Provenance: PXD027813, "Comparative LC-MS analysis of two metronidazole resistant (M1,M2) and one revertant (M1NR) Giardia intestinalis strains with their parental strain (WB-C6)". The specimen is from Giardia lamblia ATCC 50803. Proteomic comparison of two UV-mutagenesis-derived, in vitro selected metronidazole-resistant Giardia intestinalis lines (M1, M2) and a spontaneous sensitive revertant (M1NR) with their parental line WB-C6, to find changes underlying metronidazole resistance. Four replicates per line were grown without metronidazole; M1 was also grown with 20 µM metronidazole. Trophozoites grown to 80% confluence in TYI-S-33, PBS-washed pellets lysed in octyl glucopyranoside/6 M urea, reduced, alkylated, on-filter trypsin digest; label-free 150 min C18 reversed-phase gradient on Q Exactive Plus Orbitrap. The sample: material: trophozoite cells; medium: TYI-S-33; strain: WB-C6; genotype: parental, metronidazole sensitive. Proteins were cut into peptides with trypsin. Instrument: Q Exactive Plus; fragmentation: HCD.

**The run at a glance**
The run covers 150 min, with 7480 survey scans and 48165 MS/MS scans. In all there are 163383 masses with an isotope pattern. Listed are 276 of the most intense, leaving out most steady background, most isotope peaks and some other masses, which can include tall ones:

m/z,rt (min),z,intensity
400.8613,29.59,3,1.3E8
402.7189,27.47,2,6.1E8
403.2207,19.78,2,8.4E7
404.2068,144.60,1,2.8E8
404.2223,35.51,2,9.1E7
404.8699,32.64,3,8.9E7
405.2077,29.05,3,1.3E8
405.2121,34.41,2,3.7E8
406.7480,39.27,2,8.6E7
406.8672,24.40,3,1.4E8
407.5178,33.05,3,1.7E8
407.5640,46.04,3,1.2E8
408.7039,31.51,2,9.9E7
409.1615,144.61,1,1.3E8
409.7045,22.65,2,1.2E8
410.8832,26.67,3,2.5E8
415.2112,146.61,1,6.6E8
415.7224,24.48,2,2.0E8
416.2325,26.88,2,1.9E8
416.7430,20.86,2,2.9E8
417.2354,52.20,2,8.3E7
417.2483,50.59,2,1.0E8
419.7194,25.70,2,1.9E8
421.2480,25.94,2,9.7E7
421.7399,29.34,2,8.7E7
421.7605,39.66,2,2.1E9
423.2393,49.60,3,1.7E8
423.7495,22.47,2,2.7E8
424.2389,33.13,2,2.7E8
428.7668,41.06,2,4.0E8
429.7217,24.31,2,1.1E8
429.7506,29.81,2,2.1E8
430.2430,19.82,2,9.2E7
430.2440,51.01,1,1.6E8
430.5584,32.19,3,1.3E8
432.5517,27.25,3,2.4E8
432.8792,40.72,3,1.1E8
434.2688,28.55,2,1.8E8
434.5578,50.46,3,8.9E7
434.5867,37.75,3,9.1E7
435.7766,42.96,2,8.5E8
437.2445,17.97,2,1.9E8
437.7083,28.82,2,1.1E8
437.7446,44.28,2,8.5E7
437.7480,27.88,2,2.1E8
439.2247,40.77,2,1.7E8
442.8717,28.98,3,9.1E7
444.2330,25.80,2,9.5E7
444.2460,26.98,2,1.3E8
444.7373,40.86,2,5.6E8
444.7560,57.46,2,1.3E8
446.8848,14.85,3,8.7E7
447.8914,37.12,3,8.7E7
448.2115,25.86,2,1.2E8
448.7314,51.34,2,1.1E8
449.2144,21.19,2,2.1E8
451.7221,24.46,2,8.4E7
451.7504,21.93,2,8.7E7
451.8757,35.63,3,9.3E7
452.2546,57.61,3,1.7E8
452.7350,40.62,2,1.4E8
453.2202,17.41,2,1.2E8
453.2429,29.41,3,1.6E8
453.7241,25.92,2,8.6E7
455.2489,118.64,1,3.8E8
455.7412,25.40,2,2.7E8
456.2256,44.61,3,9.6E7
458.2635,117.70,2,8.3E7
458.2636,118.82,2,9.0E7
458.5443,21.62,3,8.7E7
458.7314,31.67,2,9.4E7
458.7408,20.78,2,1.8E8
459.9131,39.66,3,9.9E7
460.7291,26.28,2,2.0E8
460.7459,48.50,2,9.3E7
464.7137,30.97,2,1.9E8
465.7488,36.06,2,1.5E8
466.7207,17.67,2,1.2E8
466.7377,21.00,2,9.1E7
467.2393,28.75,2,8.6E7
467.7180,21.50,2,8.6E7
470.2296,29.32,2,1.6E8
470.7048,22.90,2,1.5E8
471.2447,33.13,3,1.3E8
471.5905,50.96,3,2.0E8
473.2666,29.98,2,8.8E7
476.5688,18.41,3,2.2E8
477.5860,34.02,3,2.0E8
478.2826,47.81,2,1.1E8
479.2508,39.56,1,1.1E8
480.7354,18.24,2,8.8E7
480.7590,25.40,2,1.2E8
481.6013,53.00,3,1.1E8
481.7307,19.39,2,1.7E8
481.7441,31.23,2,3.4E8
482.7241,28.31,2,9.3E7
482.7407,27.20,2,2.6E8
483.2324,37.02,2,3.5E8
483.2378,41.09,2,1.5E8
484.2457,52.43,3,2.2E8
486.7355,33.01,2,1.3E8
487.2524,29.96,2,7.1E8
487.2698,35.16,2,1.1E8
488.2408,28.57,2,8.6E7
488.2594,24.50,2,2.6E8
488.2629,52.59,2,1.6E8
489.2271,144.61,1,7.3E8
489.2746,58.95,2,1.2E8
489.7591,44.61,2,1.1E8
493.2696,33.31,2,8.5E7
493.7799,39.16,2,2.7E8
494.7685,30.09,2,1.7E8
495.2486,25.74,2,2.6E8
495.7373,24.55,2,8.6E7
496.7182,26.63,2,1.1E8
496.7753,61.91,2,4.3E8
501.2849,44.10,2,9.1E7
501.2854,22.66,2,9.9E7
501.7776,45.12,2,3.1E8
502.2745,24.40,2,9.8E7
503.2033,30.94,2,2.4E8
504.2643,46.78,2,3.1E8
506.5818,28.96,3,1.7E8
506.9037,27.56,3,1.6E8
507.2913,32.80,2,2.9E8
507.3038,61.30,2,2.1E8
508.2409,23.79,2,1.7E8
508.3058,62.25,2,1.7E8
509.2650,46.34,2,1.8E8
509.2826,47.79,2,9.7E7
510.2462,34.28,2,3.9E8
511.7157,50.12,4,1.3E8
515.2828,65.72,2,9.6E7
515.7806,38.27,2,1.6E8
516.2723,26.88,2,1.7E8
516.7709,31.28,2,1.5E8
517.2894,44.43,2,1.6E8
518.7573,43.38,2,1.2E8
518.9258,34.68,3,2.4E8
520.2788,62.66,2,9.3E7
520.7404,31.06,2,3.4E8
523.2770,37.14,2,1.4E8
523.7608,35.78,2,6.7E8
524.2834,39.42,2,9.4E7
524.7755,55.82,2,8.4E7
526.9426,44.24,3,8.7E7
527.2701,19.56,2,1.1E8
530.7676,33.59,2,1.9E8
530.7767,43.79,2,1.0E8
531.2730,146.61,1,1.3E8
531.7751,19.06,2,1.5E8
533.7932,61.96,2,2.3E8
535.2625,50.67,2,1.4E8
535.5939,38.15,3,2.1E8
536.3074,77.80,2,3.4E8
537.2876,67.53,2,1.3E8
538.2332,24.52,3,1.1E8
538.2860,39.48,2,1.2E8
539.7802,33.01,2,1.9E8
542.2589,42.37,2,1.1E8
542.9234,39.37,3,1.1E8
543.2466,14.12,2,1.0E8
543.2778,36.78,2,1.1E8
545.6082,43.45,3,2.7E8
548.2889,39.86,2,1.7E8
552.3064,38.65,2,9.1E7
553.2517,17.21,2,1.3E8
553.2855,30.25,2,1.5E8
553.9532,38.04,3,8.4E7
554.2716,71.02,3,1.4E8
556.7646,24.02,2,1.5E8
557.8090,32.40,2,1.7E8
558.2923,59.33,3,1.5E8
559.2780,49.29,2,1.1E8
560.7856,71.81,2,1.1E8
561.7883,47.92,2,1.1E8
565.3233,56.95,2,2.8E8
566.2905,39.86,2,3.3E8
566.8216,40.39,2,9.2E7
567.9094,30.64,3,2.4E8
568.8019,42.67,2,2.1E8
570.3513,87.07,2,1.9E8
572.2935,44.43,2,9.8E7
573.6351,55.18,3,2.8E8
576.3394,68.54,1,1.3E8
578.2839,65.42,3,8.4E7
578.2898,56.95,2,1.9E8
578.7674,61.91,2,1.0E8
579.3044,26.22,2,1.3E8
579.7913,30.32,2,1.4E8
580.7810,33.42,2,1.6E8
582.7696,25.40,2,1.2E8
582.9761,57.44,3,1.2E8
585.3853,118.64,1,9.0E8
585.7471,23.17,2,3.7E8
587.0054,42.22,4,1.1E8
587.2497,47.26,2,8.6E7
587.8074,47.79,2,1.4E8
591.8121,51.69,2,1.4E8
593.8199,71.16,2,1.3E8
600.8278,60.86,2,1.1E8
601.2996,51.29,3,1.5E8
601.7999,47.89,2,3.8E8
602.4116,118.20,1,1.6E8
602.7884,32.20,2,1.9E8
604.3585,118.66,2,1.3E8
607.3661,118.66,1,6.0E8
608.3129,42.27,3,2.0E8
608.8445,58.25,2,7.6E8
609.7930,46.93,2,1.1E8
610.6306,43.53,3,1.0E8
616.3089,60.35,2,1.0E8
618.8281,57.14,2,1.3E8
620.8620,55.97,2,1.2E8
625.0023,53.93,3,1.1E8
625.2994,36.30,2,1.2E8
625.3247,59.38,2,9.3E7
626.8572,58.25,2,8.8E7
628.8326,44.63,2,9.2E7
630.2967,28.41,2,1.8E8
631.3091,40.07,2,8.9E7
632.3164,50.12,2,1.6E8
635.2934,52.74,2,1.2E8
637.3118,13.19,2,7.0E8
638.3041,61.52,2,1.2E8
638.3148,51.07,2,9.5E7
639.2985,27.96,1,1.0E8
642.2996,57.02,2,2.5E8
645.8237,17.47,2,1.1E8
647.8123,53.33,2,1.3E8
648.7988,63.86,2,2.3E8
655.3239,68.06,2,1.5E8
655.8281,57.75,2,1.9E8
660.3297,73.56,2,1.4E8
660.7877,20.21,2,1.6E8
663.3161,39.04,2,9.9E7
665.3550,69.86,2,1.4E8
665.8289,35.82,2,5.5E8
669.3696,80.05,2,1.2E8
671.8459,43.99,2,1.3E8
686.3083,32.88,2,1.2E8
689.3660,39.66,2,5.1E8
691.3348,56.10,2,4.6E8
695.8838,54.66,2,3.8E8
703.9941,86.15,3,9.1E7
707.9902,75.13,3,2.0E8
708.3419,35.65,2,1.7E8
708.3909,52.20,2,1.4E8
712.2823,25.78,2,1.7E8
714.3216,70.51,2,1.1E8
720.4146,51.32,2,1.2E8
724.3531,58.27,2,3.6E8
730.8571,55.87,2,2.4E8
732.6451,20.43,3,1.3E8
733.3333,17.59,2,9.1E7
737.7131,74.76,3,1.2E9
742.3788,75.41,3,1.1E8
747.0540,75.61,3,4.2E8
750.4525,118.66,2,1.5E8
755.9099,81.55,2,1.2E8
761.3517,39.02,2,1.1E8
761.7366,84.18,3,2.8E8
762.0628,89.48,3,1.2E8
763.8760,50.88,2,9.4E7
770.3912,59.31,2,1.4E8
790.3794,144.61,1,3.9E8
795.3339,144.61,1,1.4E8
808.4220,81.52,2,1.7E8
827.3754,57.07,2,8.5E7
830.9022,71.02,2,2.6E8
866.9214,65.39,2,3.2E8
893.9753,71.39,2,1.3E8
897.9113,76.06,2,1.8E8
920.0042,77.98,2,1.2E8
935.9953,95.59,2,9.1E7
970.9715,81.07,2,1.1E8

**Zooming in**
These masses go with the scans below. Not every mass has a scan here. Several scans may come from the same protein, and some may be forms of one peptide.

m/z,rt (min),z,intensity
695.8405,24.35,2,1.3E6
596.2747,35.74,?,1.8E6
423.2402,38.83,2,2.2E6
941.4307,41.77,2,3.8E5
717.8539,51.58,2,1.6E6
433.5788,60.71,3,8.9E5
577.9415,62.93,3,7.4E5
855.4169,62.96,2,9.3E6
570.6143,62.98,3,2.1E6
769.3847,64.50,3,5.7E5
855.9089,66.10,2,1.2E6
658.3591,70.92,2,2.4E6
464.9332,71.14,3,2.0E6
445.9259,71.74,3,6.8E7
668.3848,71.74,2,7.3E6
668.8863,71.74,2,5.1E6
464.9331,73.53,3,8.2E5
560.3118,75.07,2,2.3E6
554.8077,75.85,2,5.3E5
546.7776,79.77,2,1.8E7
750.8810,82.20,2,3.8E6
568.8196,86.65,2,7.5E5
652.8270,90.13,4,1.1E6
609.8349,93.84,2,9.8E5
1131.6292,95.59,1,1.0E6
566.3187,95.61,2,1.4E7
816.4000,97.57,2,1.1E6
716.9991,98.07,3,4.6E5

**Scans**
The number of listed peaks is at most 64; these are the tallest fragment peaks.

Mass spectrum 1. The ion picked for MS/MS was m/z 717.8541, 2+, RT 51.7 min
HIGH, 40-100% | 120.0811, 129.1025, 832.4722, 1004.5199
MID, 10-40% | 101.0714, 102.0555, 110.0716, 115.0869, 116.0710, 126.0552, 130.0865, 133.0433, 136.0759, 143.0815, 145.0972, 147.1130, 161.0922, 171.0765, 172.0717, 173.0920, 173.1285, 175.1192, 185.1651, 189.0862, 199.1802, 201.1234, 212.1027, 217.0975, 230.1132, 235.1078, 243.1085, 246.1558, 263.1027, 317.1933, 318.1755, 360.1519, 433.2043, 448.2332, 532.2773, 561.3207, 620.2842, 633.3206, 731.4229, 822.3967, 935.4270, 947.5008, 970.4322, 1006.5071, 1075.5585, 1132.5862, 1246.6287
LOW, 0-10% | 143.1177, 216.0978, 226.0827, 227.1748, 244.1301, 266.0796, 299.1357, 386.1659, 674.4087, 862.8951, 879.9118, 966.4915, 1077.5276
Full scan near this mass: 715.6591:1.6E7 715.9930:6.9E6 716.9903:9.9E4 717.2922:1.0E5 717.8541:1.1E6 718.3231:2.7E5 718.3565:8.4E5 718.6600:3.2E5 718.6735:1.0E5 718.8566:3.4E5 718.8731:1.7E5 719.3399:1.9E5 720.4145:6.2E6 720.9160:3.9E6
Peaks accounted for: {"y10": 1004.5199, "y8": 832.4722, "y7": 731.4229, "y4": 448.2332, "y12": 1132.5862, "y1": 175.1192, "y11": 1075.5585, "y5": 561.3207, "y9": 947.5008, "y3": 317.1933, "b2": 189.0862, "b2-H2O": 171.0765, "NGA internal": 243.1085, "a2": 161.0922, "b4": 360.1519, "y13": 1246.6287, "y2": 246.1558, "y6": 674.4087}
ID: STNGAGDTGLIMAAR (confident)
Source protein: Ankyrin repeat protein 1 (GL50803_0027925, A8B440)

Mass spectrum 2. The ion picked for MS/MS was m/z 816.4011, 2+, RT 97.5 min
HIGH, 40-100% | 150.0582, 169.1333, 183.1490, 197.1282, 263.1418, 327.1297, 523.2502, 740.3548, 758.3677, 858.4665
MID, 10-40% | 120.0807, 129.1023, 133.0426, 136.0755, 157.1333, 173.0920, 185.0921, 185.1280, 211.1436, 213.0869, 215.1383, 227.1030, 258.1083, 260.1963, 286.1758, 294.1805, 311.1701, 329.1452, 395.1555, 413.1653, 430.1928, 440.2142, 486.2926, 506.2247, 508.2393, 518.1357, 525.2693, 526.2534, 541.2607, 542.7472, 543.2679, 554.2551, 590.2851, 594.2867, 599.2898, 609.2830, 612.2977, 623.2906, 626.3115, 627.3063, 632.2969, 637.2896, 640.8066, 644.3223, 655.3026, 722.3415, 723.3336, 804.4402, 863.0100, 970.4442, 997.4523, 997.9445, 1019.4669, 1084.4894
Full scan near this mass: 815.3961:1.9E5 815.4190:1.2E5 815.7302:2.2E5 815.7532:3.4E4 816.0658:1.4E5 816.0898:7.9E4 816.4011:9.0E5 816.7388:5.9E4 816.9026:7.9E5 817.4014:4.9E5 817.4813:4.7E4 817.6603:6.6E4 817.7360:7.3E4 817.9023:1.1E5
Peaks accounted for: {"y2": 263.1418, "b7-H2O": 740.3548, "NPD internal": 327.1297, "y1": 150.0582, "b7": 758.3677, "b4-NH3": 413.1653, "b2": 258.1083, "PDNL internal": 440.2142, "b6-H2O": 626.3115, "b3": 329.1452, "b10": 1084.4894, "b5-H2O": 525.2693, "b9": 970.4442, "b5-NH3": 526.2534, "PDNLTA internal": 612.2977, "b6": 644.3223, "PDNLT internal": 541.2607, "ATL internal": 286.1758, "b4": 430.1928}
ID: QEATLTNPDNLTALM (confident)
Source protein: Ankyrin repeat protein 1 (GL50803_0027925, A8B440)

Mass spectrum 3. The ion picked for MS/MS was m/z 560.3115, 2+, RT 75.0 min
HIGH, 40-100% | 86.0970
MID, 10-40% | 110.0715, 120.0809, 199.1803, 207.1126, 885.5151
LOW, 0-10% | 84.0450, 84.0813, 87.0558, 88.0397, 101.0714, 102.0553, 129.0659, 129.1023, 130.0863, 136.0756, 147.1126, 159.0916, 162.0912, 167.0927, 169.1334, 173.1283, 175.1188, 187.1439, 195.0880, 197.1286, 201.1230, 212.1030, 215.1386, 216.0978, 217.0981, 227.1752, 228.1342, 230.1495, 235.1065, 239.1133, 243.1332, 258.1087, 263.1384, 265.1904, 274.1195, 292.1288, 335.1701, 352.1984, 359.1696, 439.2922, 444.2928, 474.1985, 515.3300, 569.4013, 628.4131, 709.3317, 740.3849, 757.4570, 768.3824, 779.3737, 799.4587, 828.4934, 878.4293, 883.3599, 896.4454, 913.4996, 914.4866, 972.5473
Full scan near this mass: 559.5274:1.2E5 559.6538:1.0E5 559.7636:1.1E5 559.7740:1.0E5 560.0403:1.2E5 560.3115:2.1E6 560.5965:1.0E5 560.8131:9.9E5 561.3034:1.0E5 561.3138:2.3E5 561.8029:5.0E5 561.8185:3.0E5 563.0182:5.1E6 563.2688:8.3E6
Peaks accounted for: none made
ID: no peptide assigned

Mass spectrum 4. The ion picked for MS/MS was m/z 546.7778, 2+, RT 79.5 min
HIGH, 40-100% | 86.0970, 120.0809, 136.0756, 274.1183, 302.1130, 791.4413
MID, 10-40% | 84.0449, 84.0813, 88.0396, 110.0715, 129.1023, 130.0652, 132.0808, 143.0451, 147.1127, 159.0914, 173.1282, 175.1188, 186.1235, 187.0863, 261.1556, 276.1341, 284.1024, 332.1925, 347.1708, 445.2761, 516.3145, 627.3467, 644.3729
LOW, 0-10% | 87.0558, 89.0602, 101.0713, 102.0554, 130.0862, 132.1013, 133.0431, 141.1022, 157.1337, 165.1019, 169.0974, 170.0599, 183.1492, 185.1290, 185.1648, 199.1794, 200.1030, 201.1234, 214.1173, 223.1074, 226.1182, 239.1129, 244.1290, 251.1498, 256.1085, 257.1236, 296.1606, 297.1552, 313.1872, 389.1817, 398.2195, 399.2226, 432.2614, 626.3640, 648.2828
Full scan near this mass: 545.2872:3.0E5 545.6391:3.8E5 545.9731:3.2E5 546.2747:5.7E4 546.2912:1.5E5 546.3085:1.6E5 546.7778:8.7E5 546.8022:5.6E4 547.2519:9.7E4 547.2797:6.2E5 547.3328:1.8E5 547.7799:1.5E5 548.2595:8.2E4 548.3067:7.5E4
Peaks accounted for: {"a2": 274.1183, "imm(L/I)": 86.0970, "b2": 302.1130, "imm(F)": 120.0809, "y7": 791.4413, "y3": 332.1925, "y1-H2O": 129.1023, "y5": 516.3145, "b2-H2O": 284.1024, "y2": 261.1556, "FQA internal": 347.1708, "FQ internal": 276.1341, "y1": 147.1127, "y6": 644.3729, "y6-NH3": 627.3467, "y4": 445.2761, "imm(K-NH3)": 84.0813, "a1": 88.0396, "imm(W)": 159.0914, "imm(Q-NH3)": 84.0449, "imm(Q)": 101.0713, "y1-NH3": 130.0862, "AI internal": 185.1290, "y2-NH3": 244.1290, "AI-CO internal": 157.1337, "QA internal": 200.1030, "QAI internal": 313.1872, "imm(N)": 87.0558, "b5": 648.2828}
ID: DWFQAIANK (confident)
Source protein: Ankyrin repeat protein 1 (GL50803_0027925, A8B440)

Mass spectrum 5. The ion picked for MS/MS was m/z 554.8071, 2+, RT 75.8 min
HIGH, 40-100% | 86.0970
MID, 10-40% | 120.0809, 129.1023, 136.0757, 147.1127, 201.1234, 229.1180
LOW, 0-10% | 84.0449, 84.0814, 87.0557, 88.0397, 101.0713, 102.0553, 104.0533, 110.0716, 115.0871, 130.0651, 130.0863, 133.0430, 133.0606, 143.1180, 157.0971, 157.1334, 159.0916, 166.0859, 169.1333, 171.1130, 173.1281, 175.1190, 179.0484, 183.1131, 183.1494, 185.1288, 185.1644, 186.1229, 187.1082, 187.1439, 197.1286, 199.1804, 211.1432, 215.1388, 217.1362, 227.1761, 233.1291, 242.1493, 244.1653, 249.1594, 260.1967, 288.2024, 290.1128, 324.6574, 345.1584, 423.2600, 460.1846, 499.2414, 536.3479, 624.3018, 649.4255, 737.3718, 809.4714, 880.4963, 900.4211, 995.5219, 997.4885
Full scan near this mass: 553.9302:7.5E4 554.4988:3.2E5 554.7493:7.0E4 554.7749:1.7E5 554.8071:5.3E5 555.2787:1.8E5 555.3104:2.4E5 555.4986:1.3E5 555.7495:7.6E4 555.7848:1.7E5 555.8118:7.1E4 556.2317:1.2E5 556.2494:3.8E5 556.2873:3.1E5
Peaks accounted for: {"imm(L/I)": 86.0970, "imm(Y)": 136.0757, "y1-H2O": 129.1023, "a2": 201.1234, "y1": 147.1127, "b2": 229.1180, "imm(K-NH3)": 84.0814, "y1-NH3": 130.0863, "y7": 880.4963, "y8": 995.5219, "imm(C(cam))": 133.0430, "LL-CO internal": 199.1804, "y3": 423.2600, "y2": 260.1967, "imm(D)": 88.0397, "LL internal": 227.1761, "y4": 536.3479, "y5": 649.4255, "AC[+57.0215]L internal": 345.1584, "b4": 460.1846}
ID: LDAC[+57.0215]LLYLK (leaning); LDAC[+57.0215]ILYLK (doubtful)
Source protein: Uncharacterized protein (GL50803_0015334, A0A644F385)

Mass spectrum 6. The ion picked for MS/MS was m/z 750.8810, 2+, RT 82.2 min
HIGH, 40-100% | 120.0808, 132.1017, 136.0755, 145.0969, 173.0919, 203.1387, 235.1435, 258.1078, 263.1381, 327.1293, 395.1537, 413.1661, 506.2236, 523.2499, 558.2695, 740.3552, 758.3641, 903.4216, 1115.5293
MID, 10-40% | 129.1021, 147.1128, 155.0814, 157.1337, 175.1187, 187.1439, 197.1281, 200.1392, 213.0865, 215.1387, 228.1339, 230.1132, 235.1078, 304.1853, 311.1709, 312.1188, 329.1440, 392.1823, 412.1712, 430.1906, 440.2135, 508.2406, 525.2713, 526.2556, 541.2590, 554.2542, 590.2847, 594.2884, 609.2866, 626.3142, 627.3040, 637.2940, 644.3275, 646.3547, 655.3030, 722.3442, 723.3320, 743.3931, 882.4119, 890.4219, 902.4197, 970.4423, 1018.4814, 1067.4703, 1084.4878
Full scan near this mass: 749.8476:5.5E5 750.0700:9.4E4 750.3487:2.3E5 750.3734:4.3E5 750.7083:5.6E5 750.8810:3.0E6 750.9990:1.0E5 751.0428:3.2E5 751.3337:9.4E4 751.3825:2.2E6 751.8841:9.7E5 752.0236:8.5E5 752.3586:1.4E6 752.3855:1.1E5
Against scan 2, this peptide measures about 131.04 Da lighter. The peaks in common include that scan's b2, b3, b4, b6, b7, b9 and b10. Moved by the same mass: that scan's y2 to 132.1017 (y1 here).
Peaks accounted for: {"NPD internal": 327.1293, "y2": 203.1387, "b7-H2O": 740.3552, "b2": 258.1078, "b7": 758.3641, "b4-NH3": 413.1661, "y1": 132.1017, "y7": 743.3931, "PDNL internal": 440.2135, "b3": 329.1440, "b6-H2O": 626.3142, "b6-NH3": 627.3040, "y3": 304.1853, "a2": 230.1132, "PDNLT internal": 541.2590, "b10": 1084.4878, "b9": 970.4423, "b5-H2O": 525.2713, "b3-NH3": 312.1188, "b5-NH3": 526.2556, "b6": 644.3275, "b4": 430.1906, "b10-NH3": 1067.4703}
ID: QEATLTNPDNLTAL (confident)
Source protein: Ankyrin repeat protein 1 (GL50803_0027925, A8B440)

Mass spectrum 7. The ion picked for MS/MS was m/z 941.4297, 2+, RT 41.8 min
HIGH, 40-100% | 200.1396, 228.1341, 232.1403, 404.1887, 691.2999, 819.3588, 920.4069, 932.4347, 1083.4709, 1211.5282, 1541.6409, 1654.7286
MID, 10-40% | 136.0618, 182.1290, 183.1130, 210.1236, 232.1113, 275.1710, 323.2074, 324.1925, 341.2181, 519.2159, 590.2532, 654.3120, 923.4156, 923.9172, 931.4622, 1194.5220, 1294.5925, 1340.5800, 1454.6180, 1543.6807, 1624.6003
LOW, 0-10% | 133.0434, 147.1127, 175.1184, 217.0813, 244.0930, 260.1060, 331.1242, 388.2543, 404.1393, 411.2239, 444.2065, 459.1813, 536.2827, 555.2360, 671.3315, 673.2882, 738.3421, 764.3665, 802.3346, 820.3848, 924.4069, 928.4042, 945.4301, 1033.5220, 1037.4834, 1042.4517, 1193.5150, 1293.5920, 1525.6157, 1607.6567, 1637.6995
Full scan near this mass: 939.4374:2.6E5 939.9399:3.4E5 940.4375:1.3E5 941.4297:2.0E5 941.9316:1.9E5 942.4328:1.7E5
Peaks accounted for: {"y9": 920.4069, "y10": 1083.4709, "a2": 200.1396, "y4": 404.1887, "y2": 232.1403, "y14": 1541.6409, "b2": 228.1341, "precursor-H2O(2+)": 932.4347, "y7": 691.2999, "y8": 819.3588, "y11": 1211.5282, "y15": 1654.7286, "y12": 1340.5800, "b6-NH3": 654.3120, "y6": 590.2532, "b3": 341.2181, "y5": 519.2159, "y13": 1454.6180, "b3-H2O": 323.2074, "b2-H2O": 210.1236, "b3-NH3": 324.1925, "b6": 671.3315, "y8-NH3": 802.3346, "b8-NH3": 945.4301, "LSNE internal": 444.2065, "y1": 175.1184, "SNE internal": 331.1242, "SNEQ internal": 459.1813, "y15-NH3": 1637.6995, "y11-H2O": 1193.5150, "y7-H2O": 673.2882, "b4-NH3": 411.2239, "NE internal": 244.0930}
ID: QVLSNEQYTQTADGDGR (confident)
Source protein: Uncharacterized protein (GL50803_0015334, A0A644F385)

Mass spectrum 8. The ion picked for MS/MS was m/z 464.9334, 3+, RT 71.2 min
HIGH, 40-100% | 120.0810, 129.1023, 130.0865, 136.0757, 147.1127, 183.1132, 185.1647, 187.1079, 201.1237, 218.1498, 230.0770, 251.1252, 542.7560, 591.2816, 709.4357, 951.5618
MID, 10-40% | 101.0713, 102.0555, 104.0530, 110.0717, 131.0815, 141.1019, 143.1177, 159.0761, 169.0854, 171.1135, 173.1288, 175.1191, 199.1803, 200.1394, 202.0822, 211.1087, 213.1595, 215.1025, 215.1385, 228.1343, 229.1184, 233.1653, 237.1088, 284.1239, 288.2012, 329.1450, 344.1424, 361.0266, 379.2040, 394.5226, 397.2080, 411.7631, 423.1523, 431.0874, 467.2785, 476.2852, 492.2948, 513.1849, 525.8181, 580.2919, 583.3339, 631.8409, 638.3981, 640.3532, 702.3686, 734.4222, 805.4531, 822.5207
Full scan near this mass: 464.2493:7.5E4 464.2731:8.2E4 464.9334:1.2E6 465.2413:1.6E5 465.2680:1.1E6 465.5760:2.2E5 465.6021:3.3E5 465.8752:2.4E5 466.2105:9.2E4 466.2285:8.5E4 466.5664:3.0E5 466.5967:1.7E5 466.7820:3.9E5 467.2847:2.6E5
Peaks accounted for: {"y1-H2O": 129.1023, "y1": 147.1127, "y8": 951.5618, "y1-NH3": 130.0865, "y2-NH3": 201.1237, "y2": 218.1498, "y6": 709.4357, "y8-H2O(2+)": 467.2785, "b2": 228.1343, "y7": 822.5207, "y8(2+)": 476.2852, "y11(2+)": 640.3532, "y9(2+)": 525.8181, "y10(2+)": 583.3339, "y11-NH3(2+)": 631.8409, "b2-NH3": 211.1087, "NDV internal": 329.1450, "a2": 200.1394, "y7(2+)": 411.7631, "imm(E)": 102.0555, "imm(H)": 110.0717, "y5": 638.3981, "DVE internal": 344.1424, "LAH[+57.0215]L internal": 492.2948}
ID: LNDVELAH[+57.0215]LLAK (leaning)
Source protein: Ankyrin repeat protein 1 (GL50803_0027925, A8B440), if the peptide is right

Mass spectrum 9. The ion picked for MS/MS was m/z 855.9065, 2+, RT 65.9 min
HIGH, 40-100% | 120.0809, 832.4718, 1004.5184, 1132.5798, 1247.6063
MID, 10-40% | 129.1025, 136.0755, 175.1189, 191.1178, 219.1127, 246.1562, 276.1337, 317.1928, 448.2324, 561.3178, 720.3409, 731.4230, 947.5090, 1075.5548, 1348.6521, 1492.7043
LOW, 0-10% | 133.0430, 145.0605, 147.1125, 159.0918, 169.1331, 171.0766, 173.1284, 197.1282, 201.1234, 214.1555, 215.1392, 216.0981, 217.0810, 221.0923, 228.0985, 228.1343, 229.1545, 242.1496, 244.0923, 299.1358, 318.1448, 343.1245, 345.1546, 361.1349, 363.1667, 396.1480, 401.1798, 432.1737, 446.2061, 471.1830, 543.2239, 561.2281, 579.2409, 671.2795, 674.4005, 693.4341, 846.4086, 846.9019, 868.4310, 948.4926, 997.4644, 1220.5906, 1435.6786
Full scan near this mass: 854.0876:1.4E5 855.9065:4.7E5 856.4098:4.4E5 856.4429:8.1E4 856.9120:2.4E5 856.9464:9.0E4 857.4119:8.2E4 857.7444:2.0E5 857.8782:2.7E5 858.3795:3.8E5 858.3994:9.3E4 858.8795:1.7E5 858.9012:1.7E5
Relative to scan 1, this peptide measures about 276.10 Da heavier. Recurring here: scan 1's y4, y5, y6, y7, y8, y10, y11 and y12.
Peaks accounted for: {"y10": 1004.5184, "y12": 1132.5798, "imm(F)": 120.0809, "y8": 832.4718, "y13": 1247.6063, "y4": 448.2324, "b2": 219.1127, "b3": 276.1337, "y11": 1075.5548, "y7": 731.4230, "a2": 191.1178, "y14": 1348.6521, "y1": 175.1189, "y5": 561.3178, "y3": 317.1928, "y16": 1492.7043, "y2": 246.1562, "precursor-H2O(2+)": 846.9019, "b4": 363.1667, "y15": 1435.6786, "GSTN[+0.9840] internal": 361.1349, "AGS internal": 216.0981, "N[+0.9840]GA internal": 244.0923, "b4-H2O": 345.1546, "b6": 579.2409, "y6": 674.4005, "GS internal": 145.0605, "b5-H2O": 446.2061, "b6-H2O": 561.2281, "TN[+0.9840] internal": 217.0810}
ID: FAGSTN[+0.9840]GAGDTGLIMAAR (confident)
Source protein: Ankyrin repeat protein 1 (GL50803_0027925, A8B440)

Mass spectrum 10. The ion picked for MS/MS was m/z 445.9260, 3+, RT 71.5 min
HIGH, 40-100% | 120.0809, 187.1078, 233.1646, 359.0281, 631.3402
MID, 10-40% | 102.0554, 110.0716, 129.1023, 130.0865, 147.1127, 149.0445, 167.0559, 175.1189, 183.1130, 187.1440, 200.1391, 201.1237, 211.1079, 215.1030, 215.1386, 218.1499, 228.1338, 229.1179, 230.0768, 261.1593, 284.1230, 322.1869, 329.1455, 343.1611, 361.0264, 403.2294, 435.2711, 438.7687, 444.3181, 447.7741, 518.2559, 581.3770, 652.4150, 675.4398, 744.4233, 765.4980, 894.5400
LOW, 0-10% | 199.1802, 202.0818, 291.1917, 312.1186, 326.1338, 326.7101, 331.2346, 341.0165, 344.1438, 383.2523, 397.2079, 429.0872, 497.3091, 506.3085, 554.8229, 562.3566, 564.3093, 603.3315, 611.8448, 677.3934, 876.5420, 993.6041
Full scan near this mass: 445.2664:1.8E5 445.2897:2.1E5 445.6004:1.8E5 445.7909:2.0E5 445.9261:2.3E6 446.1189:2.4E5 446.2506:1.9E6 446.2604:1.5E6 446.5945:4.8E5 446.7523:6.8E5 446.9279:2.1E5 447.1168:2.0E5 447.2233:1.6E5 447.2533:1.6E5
Peaks accounted for: {"y8": 894.5400, "y6": 652.4150, "y1": 147.1127, "y7": 765.4980, "y1-H2O": 129.1023, "y8-H2O(2+)": 438.7687, "y2": 218.1499, "y5": 581.3770, "b2": 228.1338, "NDV internal": 329.1455, "y1-NH3": 130.0865, "b2-NH3": 211.1079, "imm(H)": 110.0716, "LAHL internal": 435.2711, "y8(2+)": 447.7741, "y2-NH3": 201.1237, "y4": 444.3181, "imm(E)": 102.0554, "LAH internal": 322.1869, "b3": 343.1611, "a2": 200.1391, "y7(2+)": 383.2523, "y11-NH3(2+)": 603.3315, "y3": 331.2346, "y9(2+)": 497.3091, "y10(2+)": 554.8229, "y6(2+)": 326.7101, "y9": 993.6041, "y5(2+)": 291.1917, "DVE internal": 344.1438, "b3-NH3": 326.1338, "y11(2+)": 611.8448}
ID: LNDVELAHLLAK (confident)
Source protein: Ankyrin repeat protein 1 (GL50803_0027925, A8B440)

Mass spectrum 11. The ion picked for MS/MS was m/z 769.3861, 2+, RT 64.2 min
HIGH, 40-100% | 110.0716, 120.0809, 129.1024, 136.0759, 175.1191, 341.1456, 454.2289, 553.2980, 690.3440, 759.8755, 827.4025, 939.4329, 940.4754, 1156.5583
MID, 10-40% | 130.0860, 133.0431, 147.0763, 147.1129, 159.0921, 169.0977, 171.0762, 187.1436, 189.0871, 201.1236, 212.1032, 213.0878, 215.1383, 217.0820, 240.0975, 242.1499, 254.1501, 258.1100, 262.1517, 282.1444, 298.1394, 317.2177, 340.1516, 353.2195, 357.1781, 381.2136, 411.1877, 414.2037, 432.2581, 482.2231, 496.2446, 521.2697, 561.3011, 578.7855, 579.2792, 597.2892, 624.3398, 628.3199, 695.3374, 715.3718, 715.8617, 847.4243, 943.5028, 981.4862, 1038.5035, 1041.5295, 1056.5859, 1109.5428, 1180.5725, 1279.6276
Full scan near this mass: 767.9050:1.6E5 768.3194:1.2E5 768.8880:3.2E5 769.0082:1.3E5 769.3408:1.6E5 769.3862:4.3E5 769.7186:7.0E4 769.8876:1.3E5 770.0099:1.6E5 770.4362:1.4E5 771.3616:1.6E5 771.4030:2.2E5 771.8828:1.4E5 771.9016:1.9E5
Peaks accounted for: {"imm(Y)": 136.0759, "precursor-H2O(2+)": 759.8755, "y1": 175.1191, "y8": 939.4329, "imm(C(cam))": 133.0431, "y9": 1038.5035, "y11": 1180.5725, "y10": 1109.5428, "b4-NH3": 411.1877, "b3-NH3": 340.1516, "VAA internal": 242.1499, "b2": 258.1100, "b3": 357.1781, "b2-H2O": 240.0975, "y12": 1279.6276, "b5-NH3": 482.2231}
ID: QEVAAVC[+57.0215]EVAAAYR isolated at M+1 (leaning)
Source protein: Uncharacterized protein (GL50803_0016050, A8B5U1), if the peptide is right

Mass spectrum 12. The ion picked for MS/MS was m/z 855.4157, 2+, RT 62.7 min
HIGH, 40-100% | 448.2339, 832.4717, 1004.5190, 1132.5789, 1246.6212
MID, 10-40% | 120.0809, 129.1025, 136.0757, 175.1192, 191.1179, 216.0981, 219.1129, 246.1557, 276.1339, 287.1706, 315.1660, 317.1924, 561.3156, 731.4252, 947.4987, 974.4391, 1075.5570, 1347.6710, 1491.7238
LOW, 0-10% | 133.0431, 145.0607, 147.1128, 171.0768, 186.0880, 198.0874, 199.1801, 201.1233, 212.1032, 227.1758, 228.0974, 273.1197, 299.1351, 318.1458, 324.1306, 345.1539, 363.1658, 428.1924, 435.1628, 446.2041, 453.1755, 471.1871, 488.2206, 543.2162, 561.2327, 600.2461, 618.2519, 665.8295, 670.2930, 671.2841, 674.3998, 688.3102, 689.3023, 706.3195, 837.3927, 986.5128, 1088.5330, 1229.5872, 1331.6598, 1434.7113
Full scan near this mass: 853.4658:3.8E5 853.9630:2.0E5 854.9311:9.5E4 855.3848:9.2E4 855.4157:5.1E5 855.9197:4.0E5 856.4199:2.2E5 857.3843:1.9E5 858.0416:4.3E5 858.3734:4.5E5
Relative to scan 9, the neutral mass is about 0.98 Da lighter. Shared peaks include scan 9's y4, y5, y6, y7, y8, y10, y11 and y12. Shifted by that mass: scan 9's y13 to 1246.6212, y14 to 1347.6710, y15 to 1434.7113, y16 to 1491.7238.
Peaks accounted for: {"y10": 1004.5190, "y12": 1132.5789, "y8": 832.4717, "y13": 1246.6212, "y4": 448.2339, "imm(F)": 120.0809, "y11": 1075.5570, "b2": 219.1129, "y5": 561.3156, "y7": 731.4252, "y1": 175.1192, "y3": 317.1924, "y14": 1347.6710, "a2": 191.1179, "y9": 947.4987, "b3": 276.1339, "y2": 246.1557, "TN internal": 216.0981, "y16": 1491.7238, "b4-H2O": 345.1539, "LI-CO internal": 199.1801, "b7-NH3": 618.2519, "GAG internal": 186.0880, "y13-NH3": 1229.5872, "b4": 363.1658, "y10-H2O": 986.5128, "b6-NH3": 561.2327, "y14-NH3(2+)": 665.8295, "GS internal": 145.0607, "y6": 674.3998, "LI internal": 227.1758, "b5-H2O": 446.2041, "b8-H2O": 688.3102, "TN-H2O internal": 198.0874, "y15": 1434.7113, "TNG internal": 273.1197, "b8": 706.3195}
ID: FAGSTNGAGDTGLIMAAR (confident)
Source protein: Ankyrin repeat protein 1 (GL50803_0027925, A8B440)

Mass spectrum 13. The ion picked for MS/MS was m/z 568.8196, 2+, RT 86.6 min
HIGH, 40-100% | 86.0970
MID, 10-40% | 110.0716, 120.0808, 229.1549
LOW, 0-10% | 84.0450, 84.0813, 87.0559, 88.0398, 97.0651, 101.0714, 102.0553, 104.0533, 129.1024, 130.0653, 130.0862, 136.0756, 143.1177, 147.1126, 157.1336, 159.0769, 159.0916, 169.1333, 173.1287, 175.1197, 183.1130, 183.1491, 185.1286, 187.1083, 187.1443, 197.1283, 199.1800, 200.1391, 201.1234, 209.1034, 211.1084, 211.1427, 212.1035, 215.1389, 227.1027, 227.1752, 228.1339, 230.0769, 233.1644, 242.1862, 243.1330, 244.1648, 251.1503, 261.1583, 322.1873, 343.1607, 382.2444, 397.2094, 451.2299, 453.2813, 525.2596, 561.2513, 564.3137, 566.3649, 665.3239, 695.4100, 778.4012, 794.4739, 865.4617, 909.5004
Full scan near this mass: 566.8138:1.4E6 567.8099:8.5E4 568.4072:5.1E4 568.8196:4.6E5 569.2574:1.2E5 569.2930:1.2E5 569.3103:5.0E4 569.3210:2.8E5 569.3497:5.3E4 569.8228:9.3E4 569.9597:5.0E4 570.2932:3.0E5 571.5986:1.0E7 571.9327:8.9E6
Against scan 10, the neutral mass is about 199.13 Da lighter. Recurring here: that scan's b2 and b3. Moved by the same mass: that scan's y5 to 382.2444 (y3 here), y6 to 453.2813 (y4 here), y7 to 566.3649 (y5 here), y8 to 695.4100 (y6 here), y9 to 794.4739 (y7 here).
Peaks accounted for: {"imm(L/I)": 86.0970, "imm(H)": 110.0716, "b2": 228.1339, "b3": 343.1607, "y3": 382.2444, "y2-H2O": 227.1752, "imm(E-H2O)": 84.0450, "y6": 695.4100, "b2-NH3": 211.1084, "LAH internal": 322.1873, "imm(E)": 102.0553, "a2": 200.1391, "imm(N)": 87.0559, "y8": 909.5004, "ELAH internal": 451.2299, "imm(D)": 88.0398, "y4": 453.2813, "y5": 566.3649, "y7": 794.4739}
ID: LNDVELAHLL (confident)
Source protein: Ankyrin repeat protein 1 (GL50803_0027925, A8B440)

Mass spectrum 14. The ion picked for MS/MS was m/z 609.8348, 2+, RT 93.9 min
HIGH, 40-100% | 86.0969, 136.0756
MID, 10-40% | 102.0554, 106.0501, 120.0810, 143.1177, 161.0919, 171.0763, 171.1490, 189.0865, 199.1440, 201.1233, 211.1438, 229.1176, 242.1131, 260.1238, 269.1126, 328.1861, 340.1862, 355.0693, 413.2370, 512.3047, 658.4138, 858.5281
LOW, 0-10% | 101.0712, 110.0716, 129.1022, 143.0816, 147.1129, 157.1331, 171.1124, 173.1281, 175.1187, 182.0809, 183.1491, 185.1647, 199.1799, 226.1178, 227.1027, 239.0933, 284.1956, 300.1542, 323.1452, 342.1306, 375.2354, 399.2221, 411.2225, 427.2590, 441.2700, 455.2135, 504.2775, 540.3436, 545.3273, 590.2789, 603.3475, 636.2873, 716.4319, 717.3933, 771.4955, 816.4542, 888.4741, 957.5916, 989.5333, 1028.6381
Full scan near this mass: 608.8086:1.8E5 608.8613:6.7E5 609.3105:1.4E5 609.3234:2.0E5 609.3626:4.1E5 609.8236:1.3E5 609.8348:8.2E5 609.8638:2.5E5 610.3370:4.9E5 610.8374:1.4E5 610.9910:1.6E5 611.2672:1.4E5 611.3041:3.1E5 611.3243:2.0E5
Peaks accounted for: {"imm(Y)": 136.0756, "imm(L/I)": 86.0969, "PLE internal": 340.1862, "y2": 269.1126, "a2": 171.1490, "b3": 328.1861, "b2": 199.1440, "imm(E)": 102.0554, "y1": 106.0501, "EVLA internal": 413.2370, "b4": 427.2590, "APLE internal": 411.2225, "VEVL internal": 441.2700, "VLA internal": 284.1956, "b5": 540.3436, "y5-H2O": 590.2789}
ID: VVEVLAPLEYS (leaning)
Source protein: Ankyrin repeat protein 1 (GL50803_0027925, A8B440), if the peptide is right

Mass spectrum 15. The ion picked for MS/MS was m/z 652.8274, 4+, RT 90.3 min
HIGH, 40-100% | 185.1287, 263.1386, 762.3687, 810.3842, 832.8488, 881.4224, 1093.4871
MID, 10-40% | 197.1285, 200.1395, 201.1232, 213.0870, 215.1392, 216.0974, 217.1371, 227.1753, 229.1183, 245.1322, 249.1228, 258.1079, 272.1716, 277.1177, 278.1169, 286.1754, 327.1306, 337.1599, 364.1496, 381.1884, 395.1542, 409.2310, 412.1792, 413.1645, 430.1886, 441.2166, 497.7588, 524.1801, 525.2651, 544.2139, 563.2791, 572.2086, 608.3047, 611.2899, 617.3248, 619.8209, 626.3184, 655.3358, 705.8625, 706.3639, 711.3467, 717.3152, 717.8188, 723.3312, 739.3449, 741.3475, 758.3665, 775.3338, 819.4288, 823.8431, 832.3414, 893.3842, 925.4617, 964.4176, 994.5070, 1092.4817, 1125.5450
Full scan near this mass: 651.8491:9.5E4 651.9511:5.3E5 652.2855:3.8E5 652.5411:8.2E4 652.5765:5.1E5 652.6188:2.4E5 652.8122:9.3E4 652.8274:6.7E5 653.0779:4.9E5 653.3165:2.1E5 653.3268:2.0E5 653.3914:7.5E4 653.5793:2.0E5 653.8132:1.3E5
Peaks accounted for: {"y8": 881.4224, "y7": 810.3842, "y9": 994.5070, "y3": 409.2310, "y6": 739.3449, "y2": 272.1716, "y5": 611.2899, "y10": 1125.5450, "NPD internal": 327.1306, "y13(2+) 13C": 706.3639, "y13(2+)": 705.8625, "y12(2+)": 655.3358, "b4-NH3": 413.1645, "b5-H2O": 525.2651, "y10(2+)": 563.2791, "y9(2+)": 497.7588, "b7-NH3": 741.3475, "y8(2+)": 441.2166, "y17(2+)": 925.4617, "y15(2+)": 819.4288, "b6-H2O": 626.3184, "b4": 430.1886, "ATL internal": 286.1754, "y11(2+)": 619.8209, "b7": 758.3665, "b4-H2O": 412.1792, "b2": 258.1079}
ID: QEATLTNPDNLTALMIAAQSDHPR isolated at M+1 (confident)
Source protein: Ankyrin repeat protein 1 (GL50803_0027925, A8B440)

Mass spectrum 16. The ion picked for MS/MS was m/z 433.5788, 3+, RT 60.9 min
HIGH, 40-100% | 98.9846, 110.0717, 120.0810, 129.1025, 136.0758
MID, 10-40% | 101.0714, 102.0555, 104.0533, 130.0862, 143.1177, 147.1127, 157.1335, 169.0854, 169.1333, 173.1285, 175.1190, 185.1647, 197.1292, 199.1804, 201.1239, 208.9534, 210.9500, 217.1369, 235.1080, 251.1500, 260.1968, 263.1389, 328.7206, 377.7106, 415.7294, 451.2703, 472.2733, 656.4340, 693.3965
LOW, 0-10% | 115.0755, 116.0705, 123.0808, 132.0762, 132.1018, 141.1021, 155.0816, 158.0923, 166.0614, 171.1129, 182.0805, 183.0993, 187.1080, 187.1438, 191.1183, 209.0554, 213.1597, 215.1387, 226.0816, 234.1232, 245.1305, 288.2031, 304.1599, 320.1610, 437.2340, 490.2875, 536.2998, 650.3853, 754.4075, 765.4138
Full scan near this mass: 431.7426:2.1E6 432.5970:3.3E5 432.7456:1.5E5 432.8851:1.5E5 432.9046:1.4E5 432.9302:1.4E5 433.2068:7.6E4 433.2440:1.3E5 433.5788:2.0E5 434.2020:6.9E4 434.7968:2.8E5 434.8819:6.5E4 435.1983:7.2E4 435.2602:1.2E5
Peaks accounted for: {"imm(Y)": 136.0758, "imm(H)": 110.0717, "y1": 175.1190, "imm(E)": 102.0555, "y5": 693.3965, "y6(2+)": 415.7294, "y7(2+)": 472.2733, "y3": 451.2703, "imm(Q)": 101.0714, "y2": 288.2031, "y1-NH3": 158.0923, "b2-NH3": 226.0816}
ID: NQLLHEIYLR (confident)
Source protein: Uncharacterized protein (GL50803_0015334, A0A644F385)

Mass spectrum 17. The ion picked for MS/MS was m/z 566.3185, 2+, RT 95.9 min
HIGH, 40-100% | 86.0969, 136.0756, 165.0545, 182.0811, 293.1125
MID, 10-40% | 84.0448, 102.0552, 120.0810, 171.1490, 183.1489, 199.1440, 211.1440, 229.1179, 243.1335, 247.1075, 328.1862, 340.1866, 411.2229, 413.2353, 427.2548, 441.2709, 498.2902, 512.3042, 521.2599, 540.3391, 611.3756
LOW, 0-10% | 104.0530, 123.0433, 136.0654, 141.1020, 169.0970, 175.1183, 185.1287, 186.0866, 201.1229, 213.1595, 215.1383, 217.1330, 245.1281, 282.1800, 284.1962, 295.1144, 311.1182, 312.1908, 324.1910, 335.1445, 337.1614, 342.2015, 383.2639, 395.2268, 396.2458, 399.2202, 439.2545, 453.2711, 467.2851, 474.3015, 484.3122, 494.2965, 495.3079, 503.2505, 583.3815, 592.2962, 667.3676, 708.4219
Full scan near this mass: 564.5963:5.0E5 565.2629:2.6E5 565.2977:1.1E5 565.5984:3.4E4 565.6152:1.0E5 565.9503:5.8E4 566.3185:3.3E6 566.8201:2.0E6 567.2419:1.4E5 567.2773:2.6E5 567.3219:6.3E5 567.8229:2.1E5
Peaks accounted for: {"y1": 182.0811, "y2-H2O": 293.1125, "imm(L/I)": 86.0969, "imm(Y)": 136.0756, "a2": 171.1490, "b3": 328.1862, "PLE internal": 340.1866, "b2": 199.1440, "imm(E)": 102.0552, "PL internal": 211.1440, "y4": 521.2599, "PL-CO internal": 183.1489, "b6": 611.3756, "b4": 427.2548, "imm(E-H2O)": 84.0448, "VEVL internal": 441.2709, "VE internal": 229.1179, "b5": 540.3391, "APLE internal": 411.2229, "LE internal": 243.1335, "VLA internal": 284.1962, "EVL internal": 342.2015, "LAP internal": 282.1800, "y5": 592.2962, "AP internal": 169.0970, "b7": 708.4219, "EVL-H2O internal": 324.1910, "VL internal": 213.1595, "VE-CO internal": 201.1229, "LE-CO internal": 215.1383, "LA internal": 185.1287, "a6": 583.3815, "AP-CO internal": 141.1020, "y4-H2O": 503.2505}
ID: VVEVLAPLEY (confident)
Source protein: Ankyrin repeat protein 1 (GL50803_0027925, A8B440)

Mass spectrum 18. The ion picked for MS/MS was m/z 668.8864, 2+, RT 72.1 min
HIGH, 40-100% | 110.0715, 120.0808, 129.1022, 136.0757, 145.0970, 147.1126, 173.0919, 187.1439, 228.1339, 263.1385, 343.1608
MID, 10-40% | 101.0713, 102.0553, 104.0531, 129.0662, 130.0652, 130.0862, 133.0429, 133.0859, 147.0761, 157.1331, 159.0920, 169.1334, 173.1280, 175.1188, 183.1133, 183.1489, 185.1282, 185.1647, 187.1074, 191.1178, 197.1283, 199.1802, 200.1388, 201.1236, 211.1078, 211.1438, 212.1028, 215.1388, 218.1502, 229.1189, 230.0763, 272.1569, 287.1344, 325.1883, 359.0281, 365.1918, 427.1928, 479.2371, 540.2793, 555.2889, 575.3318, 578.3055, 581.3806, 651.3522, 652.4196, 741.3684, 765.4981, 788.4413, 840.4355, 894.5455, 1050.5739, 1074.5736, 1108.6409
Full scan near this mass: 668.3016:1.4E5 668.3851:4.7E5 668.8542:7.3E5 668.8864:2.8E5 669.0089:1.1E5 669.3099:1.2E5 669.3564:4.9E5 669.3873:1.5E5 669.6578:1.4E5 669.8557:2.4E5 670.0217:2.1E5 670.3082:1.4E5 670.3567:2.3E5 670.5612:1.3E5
Peaks accounted for: {"y1-H2O": 129.1022, "b3": 343.1608, "imm(H)": 110.0715, "y1": 147.1126, "b2": 228.1339, "y2-NH3": 201.1236, "y8": 894.5455, "imm(E)": 102.0553, "y1-NH3": 130.0862, "y6": 652.4196, "a2": 200.1388, "y2": 218.1502, "y10": 1108.6409, "y7": 765.4981, "b2-NH3": 211.1078, "y5": 581.3806}
ID: LNDVELAHLLAK isolated at M+1 (confident)
Source protein: Ankyrin repeat protein 1 (GL50803_0027925, A8B440)

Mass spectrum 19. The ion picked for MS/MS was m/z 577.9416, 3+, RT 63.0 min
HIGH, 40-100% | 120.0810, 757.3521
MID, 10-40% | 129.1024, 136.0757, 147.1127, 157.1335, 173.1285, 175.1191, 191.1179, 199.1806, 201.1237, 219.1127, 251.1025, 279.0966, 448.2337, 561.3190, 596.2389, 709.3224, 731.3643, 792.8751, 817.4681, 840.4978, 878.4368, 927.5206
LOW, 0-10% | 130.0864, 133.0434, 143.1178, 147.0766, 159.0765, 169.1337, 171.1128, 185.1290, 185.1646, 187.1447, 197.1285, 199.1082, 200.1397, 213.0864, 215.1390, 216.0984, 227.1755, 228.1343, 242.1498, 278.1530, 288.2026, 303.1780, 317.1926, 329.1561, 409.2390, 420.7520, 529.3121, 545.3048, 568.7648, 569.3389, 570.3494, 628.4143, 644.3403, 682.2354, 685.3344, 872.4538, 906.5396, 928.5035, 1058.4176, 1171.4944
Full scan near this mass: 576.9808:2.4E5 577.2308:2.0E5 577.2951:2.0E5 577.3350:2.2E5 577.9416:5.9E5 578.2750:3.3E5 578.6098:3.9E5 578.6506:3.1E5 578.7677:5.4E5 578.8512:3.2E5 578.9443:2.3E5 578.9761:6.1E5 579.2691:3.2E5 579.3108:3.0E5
Peaks accounted for: {"imm(F)": 120.0810, "y16(2+)": 757.3521, "a2": 191.1179, "y4": 448.2337, "y1": 175.1191, "b2": 219.1127, "y17(2+)": 792.8751, "y5": 561.3190, "b12": 1058.4176, "y3": 317.1926, "b13": 1171.4944, "AGS internal": 216.0984, "y14(2+)": 685.3344}
ID: FAGSTNGAGDTGLIMAAR + a sodium ion in place of a proton (+21.982 Da) (site open) (tentative)
Source protein: Ankyrin repeat protein 1 (GL50803_0027925, A8B440), if the peptide is right

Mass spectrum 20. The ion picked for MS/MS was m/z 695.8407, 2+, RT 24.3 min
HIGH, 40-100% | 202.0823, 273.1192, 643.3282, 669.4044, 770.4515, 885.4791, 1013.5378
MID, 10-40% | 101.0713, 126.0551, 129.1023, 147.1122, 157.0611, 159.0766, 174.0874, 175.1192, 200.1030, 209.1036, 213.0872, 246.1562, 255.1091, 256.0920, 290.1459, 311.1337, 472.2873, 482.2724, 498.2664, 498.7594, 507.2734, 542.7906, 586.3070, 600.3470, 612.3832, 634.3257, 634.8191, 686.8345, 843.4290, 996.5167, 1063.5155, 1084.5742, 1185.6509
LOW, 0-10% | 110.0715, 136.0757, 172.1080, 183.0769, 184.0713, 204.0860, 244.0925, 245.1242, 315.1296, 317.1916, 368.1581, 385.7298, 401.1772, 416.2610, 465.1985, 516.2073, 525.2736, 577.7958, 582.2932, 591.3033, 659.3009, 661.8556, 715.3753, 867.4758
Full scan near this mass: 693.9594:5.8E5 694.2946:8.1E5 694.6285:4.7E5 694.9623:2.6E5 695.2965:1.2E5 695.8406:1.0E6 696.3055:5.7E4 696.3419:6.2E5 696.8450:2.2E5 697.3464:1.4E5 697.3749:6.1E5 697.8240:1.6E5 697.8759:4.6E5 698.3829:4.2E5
Peaks accounted for: {"a1": 101.0713, "y1": 175.1192, "precursor-H2O(2+)": 686.8345, "b2": 200.1030, "y4": 472.2873, "y9": 1063.5155, "y7": 843.4290, "b3-NH3": 311.1337, "y5": 600.3470, "imm(Y)": 136.0757, "y6": 715.3753, "b4-NH3": 368.1581, "b2-NH3": 183.0769, "a2": 172.1080}
ID: QAQGYQDQPVTR (confident)
Source protein: Uncharacterized protein (GL50803_0016050, A8B5U1)

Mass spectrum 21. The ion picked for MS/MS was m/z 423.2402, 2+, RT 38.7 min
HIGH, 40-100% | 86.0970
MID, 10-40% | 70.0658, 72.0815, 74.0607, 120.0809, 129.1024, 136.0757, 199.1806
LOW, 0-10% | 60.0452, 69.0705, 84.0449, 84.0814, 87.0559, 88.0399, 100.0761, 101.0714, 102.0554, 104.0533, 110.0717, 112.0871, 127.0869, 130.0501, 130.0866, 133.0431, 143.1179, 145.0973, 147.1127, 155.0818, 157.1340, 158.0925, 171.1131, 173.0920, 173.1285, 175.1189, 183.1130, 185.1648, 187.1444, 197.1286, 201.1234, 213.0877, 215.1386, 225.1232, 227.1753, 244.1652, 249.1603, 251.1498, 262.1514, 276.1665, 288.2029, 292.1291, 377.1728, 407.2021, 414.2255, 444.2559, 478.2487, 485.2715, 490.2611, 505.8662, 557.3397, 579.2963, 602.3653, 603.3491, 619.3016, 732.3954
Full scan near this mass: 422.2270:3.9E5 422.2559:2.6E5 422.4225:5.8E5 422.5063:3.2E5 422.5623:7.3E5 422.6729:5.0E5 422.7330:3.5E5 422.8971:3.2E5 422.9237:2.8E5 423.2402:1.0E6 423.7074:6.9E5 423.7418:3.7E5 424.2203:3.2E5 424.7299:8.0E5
Peaks accounted for: {"imm(L/I)": 86.0970, "a2": 199.1806, "y1": 175.1189, "y2": 288.2029, "imm(E-H2O)": 84.0449, "imm(E)": 102.0554, "y5": 619.3016, "imm(S)": 60.0452, "b2": 227.1753, "imm(D)": 88.0399, "imm(R-NH3)": 112.0871, "y6": 732.3954, "y4": 490.2611, "y1-NH3": 158.0925}
ID: LLESDLR (doubtful); LLESDIR (doubtful)
Source protein: Uncharacterized protein (GL50803_0015334, A0A644F385), if the peptide is right

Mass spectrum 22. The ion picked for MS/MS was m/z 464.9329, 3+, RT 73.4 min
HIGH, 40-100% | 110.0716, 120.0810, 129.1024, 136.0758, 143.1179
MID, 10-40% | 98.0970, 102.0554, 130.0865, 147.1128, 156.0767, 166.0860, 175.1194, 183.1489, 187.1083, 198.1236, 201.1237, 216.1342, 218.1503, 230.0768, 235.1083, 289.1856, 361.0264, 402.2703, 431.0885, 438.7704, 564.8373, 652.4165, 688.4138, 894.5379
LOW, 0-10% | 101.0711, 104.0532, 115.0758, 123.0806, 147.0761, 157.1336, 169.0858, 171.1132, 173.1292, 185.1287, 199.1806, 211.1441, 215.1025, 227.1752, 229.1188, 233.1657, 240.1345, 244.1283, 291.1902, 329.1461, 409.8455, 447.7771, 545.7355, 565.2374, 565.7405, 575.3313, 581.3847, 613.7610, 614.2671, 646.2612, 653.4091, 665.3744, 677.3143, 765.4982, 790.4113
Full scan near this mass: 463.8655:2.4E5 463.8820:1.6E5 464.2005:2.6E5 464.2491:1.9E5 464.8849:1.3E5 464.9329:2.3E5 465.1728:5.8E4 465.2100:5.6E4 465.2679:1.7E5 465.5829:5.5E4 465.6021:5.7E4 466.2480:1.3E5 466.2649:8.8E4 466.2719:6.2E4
Relative to scan 10, this peptide measures about 57.02 Da heavier. Shared peaks include scan 10's y1, y2, y5, y5(2+), y6, y7, y8 and y8(2+).
Peaks accounted for: {"a1": 143.1179, "imm(H)": 110.0716, "y1-H2O": 129.1024, "y1": 147.1128, "y1-NH3": 130.0865, "y2": 218.1503, "y2-NH3": 201.1237, "imm(E)": 102.0554, "y8": 894.5379, "y6": 652.4165, "y8-H2O(2+)": 438.7704, "y7": 765.4982, "y5": 581.3847, "b1": 171.1132, "y5(2+)": 291.1902, "y8(2+)": 447.7771, "NDV internal": 329.1461}
ID: [+57.0215]-LNDVELAHLLAK (leaning); LND[+57.0215]VELAHLLAK (doubtful)
Source protein: Ankyrin repeat protein 1 (GL50803_0027925, A8B440)

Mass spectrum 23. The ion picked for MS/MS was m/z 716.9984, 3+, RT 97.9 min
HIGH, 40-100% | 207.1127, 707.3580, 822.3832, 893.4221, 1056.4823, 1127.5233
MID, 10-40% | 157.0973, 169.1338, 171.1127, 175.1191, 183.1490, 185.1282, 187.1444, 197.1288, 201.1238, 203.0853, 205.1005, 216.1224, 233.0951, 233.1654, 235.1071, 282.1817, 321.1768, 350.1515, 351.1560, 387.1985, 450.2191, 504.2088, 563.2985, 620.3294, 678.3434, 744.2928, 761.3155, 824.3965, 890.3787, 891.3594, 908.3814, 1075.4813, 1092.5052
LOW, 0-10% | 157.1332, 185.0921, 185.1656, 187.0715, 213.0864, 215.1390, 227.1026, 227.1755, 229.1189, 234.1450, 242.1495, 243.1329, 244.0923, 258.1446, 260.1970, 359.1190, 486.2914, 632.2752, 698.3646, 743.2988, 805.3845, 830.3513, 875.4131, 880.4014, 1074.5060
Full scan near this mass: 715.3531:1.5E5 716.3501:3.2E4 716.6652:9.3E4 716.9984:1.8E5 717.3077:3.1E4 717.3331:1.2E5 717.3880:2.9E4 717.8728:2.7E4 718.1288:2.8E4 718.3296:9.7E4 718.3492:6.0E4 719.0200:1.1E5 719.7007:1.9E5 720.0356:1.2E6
Peaks accounted for: none made
ID: unknown

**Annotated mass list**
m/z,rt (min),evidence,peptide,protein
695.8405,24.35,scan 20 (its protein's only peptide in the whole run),QAQGYQDQPVTR,Uncharacterized protein (A8B5U1) (rests on one peptide)
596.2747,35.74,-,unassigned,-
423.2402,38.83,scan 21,LLESDLR (only a guess),"Uncharacterized protein (A0A644F385), if the peptide is right"
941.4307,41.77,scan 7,QVLSNEQYTQTADGDGR,Uncharacterized protein (A0A644F385)
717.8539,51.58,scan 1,STNGAGDTGLIMAAR,Ankyrin repeat protein 1 (A8B440)
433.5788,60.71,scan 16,NQLLHEIYLR,Uncharacterized protein (A0A644F385)
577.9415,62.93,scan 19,FAGSTNGAGDTGLIMAAR with a sodium ion in place of a proton (+21.982 Da) (unlocalised) (only a guess),"Ankyrin repeat protein 1 (A8B440), if the peptide is right"
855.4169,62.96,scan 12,FAGSTNGAGDTGLIMAAR,Ankyrin repeat protein 1 (A8B440)
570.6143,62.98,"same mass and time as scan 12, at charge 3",FAGSTNGAGDTGLIMAAR,Ankyrin repeat protein 1 (A8B440)
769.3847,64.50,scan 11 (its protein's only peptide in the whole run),QEVAAVC[+57.0215]EVAAAYR isolated at M+1 (uncertain),"Uncharacterized protein (A8B5U1), if the peptide is right (rests on one peptide)"
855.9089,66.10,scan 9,FAGSTN[+0.9840]GAGDTGLIMAAR,Ankyrin repeat protein 1 (A8B440)
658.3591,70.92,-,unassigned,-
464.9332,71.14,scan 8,LNDVELAH[+57.0215]LLAK (uncertain),"Ankyrin repeat protein 1 (A8B440), if the peptide is right"
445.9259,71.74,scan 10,LNDVELAHLLAK,Ankyrin repeat protein 1 (A8B440)
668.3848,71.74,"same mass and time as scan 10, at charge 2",LNDVELAHLLAK,Ankyrin repeat protein 1 (A8B440)
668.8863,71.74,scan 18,LNDVELAHLLAK isolated at M+1,Ankyrin repeat protein 1 (A8B440)
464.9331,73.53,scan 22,[+57.0215]-LNDVELAHLLAK (site uncertain),Ankyrin repeat protein 1 (A8B440)
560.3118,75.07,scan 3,unassigned,-
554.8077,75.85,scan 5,LDAC[+57.0215]LLYLK (I or L uncertain),Uncharacterized protein (A0A644F385)
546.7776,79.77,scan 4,DWFQAIANK,Ankyrin repeat protein 1 (A8B440)
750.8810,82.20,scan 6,QEATLTNPDNLTAL,Ankyrin repeat protein 1 (A8B440)
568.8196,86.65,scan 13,LNDVELAHLL,Ankyrin repeat protein 1 (A8B440)
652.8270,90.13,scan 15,QEATLTNPDNLTALMIAAQSDHPR isolated at M+1,Ankyrin repeat protein 1 (A8B440)
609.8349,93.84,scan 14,VVEVLAPLEYS (uncertain),"Ankyrin repeat protein 1 (A8B440), if the peptide is right"
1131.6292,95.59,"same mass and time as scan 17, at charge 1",VVEVLAPLEY,Ankyrin repeat protein 1 (A8B440)
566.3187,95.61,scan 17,VVEVLAPLEY,Ankyrin repeat protein 1 (A8B440)
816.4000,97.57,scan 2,QEATLTNPDNLTALM,Ankyrin repeat protein 1 (A8B440)
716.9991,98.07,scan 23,unassigned,-

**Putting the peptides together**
- Scans 1, 2, 4, 6, 9, 10, 12, 13, 15, 17, 18 and 22: 9 peptides of Ankyrin repeat protein 1 (GL50803_0027925, A8B440). These scans cover residues 8-16 and 28-91 of its 786 residues. Scans 8, 14 and 19 may belong here too.
- Scans 5, 7 and 16: 3 peptides of Uncharacterized protein (GL50803_0015334, A0A644F385). These scans cover residues 358-367, 900-916 and 982-990 of its 1736 residues. Scan 21 may belong here too.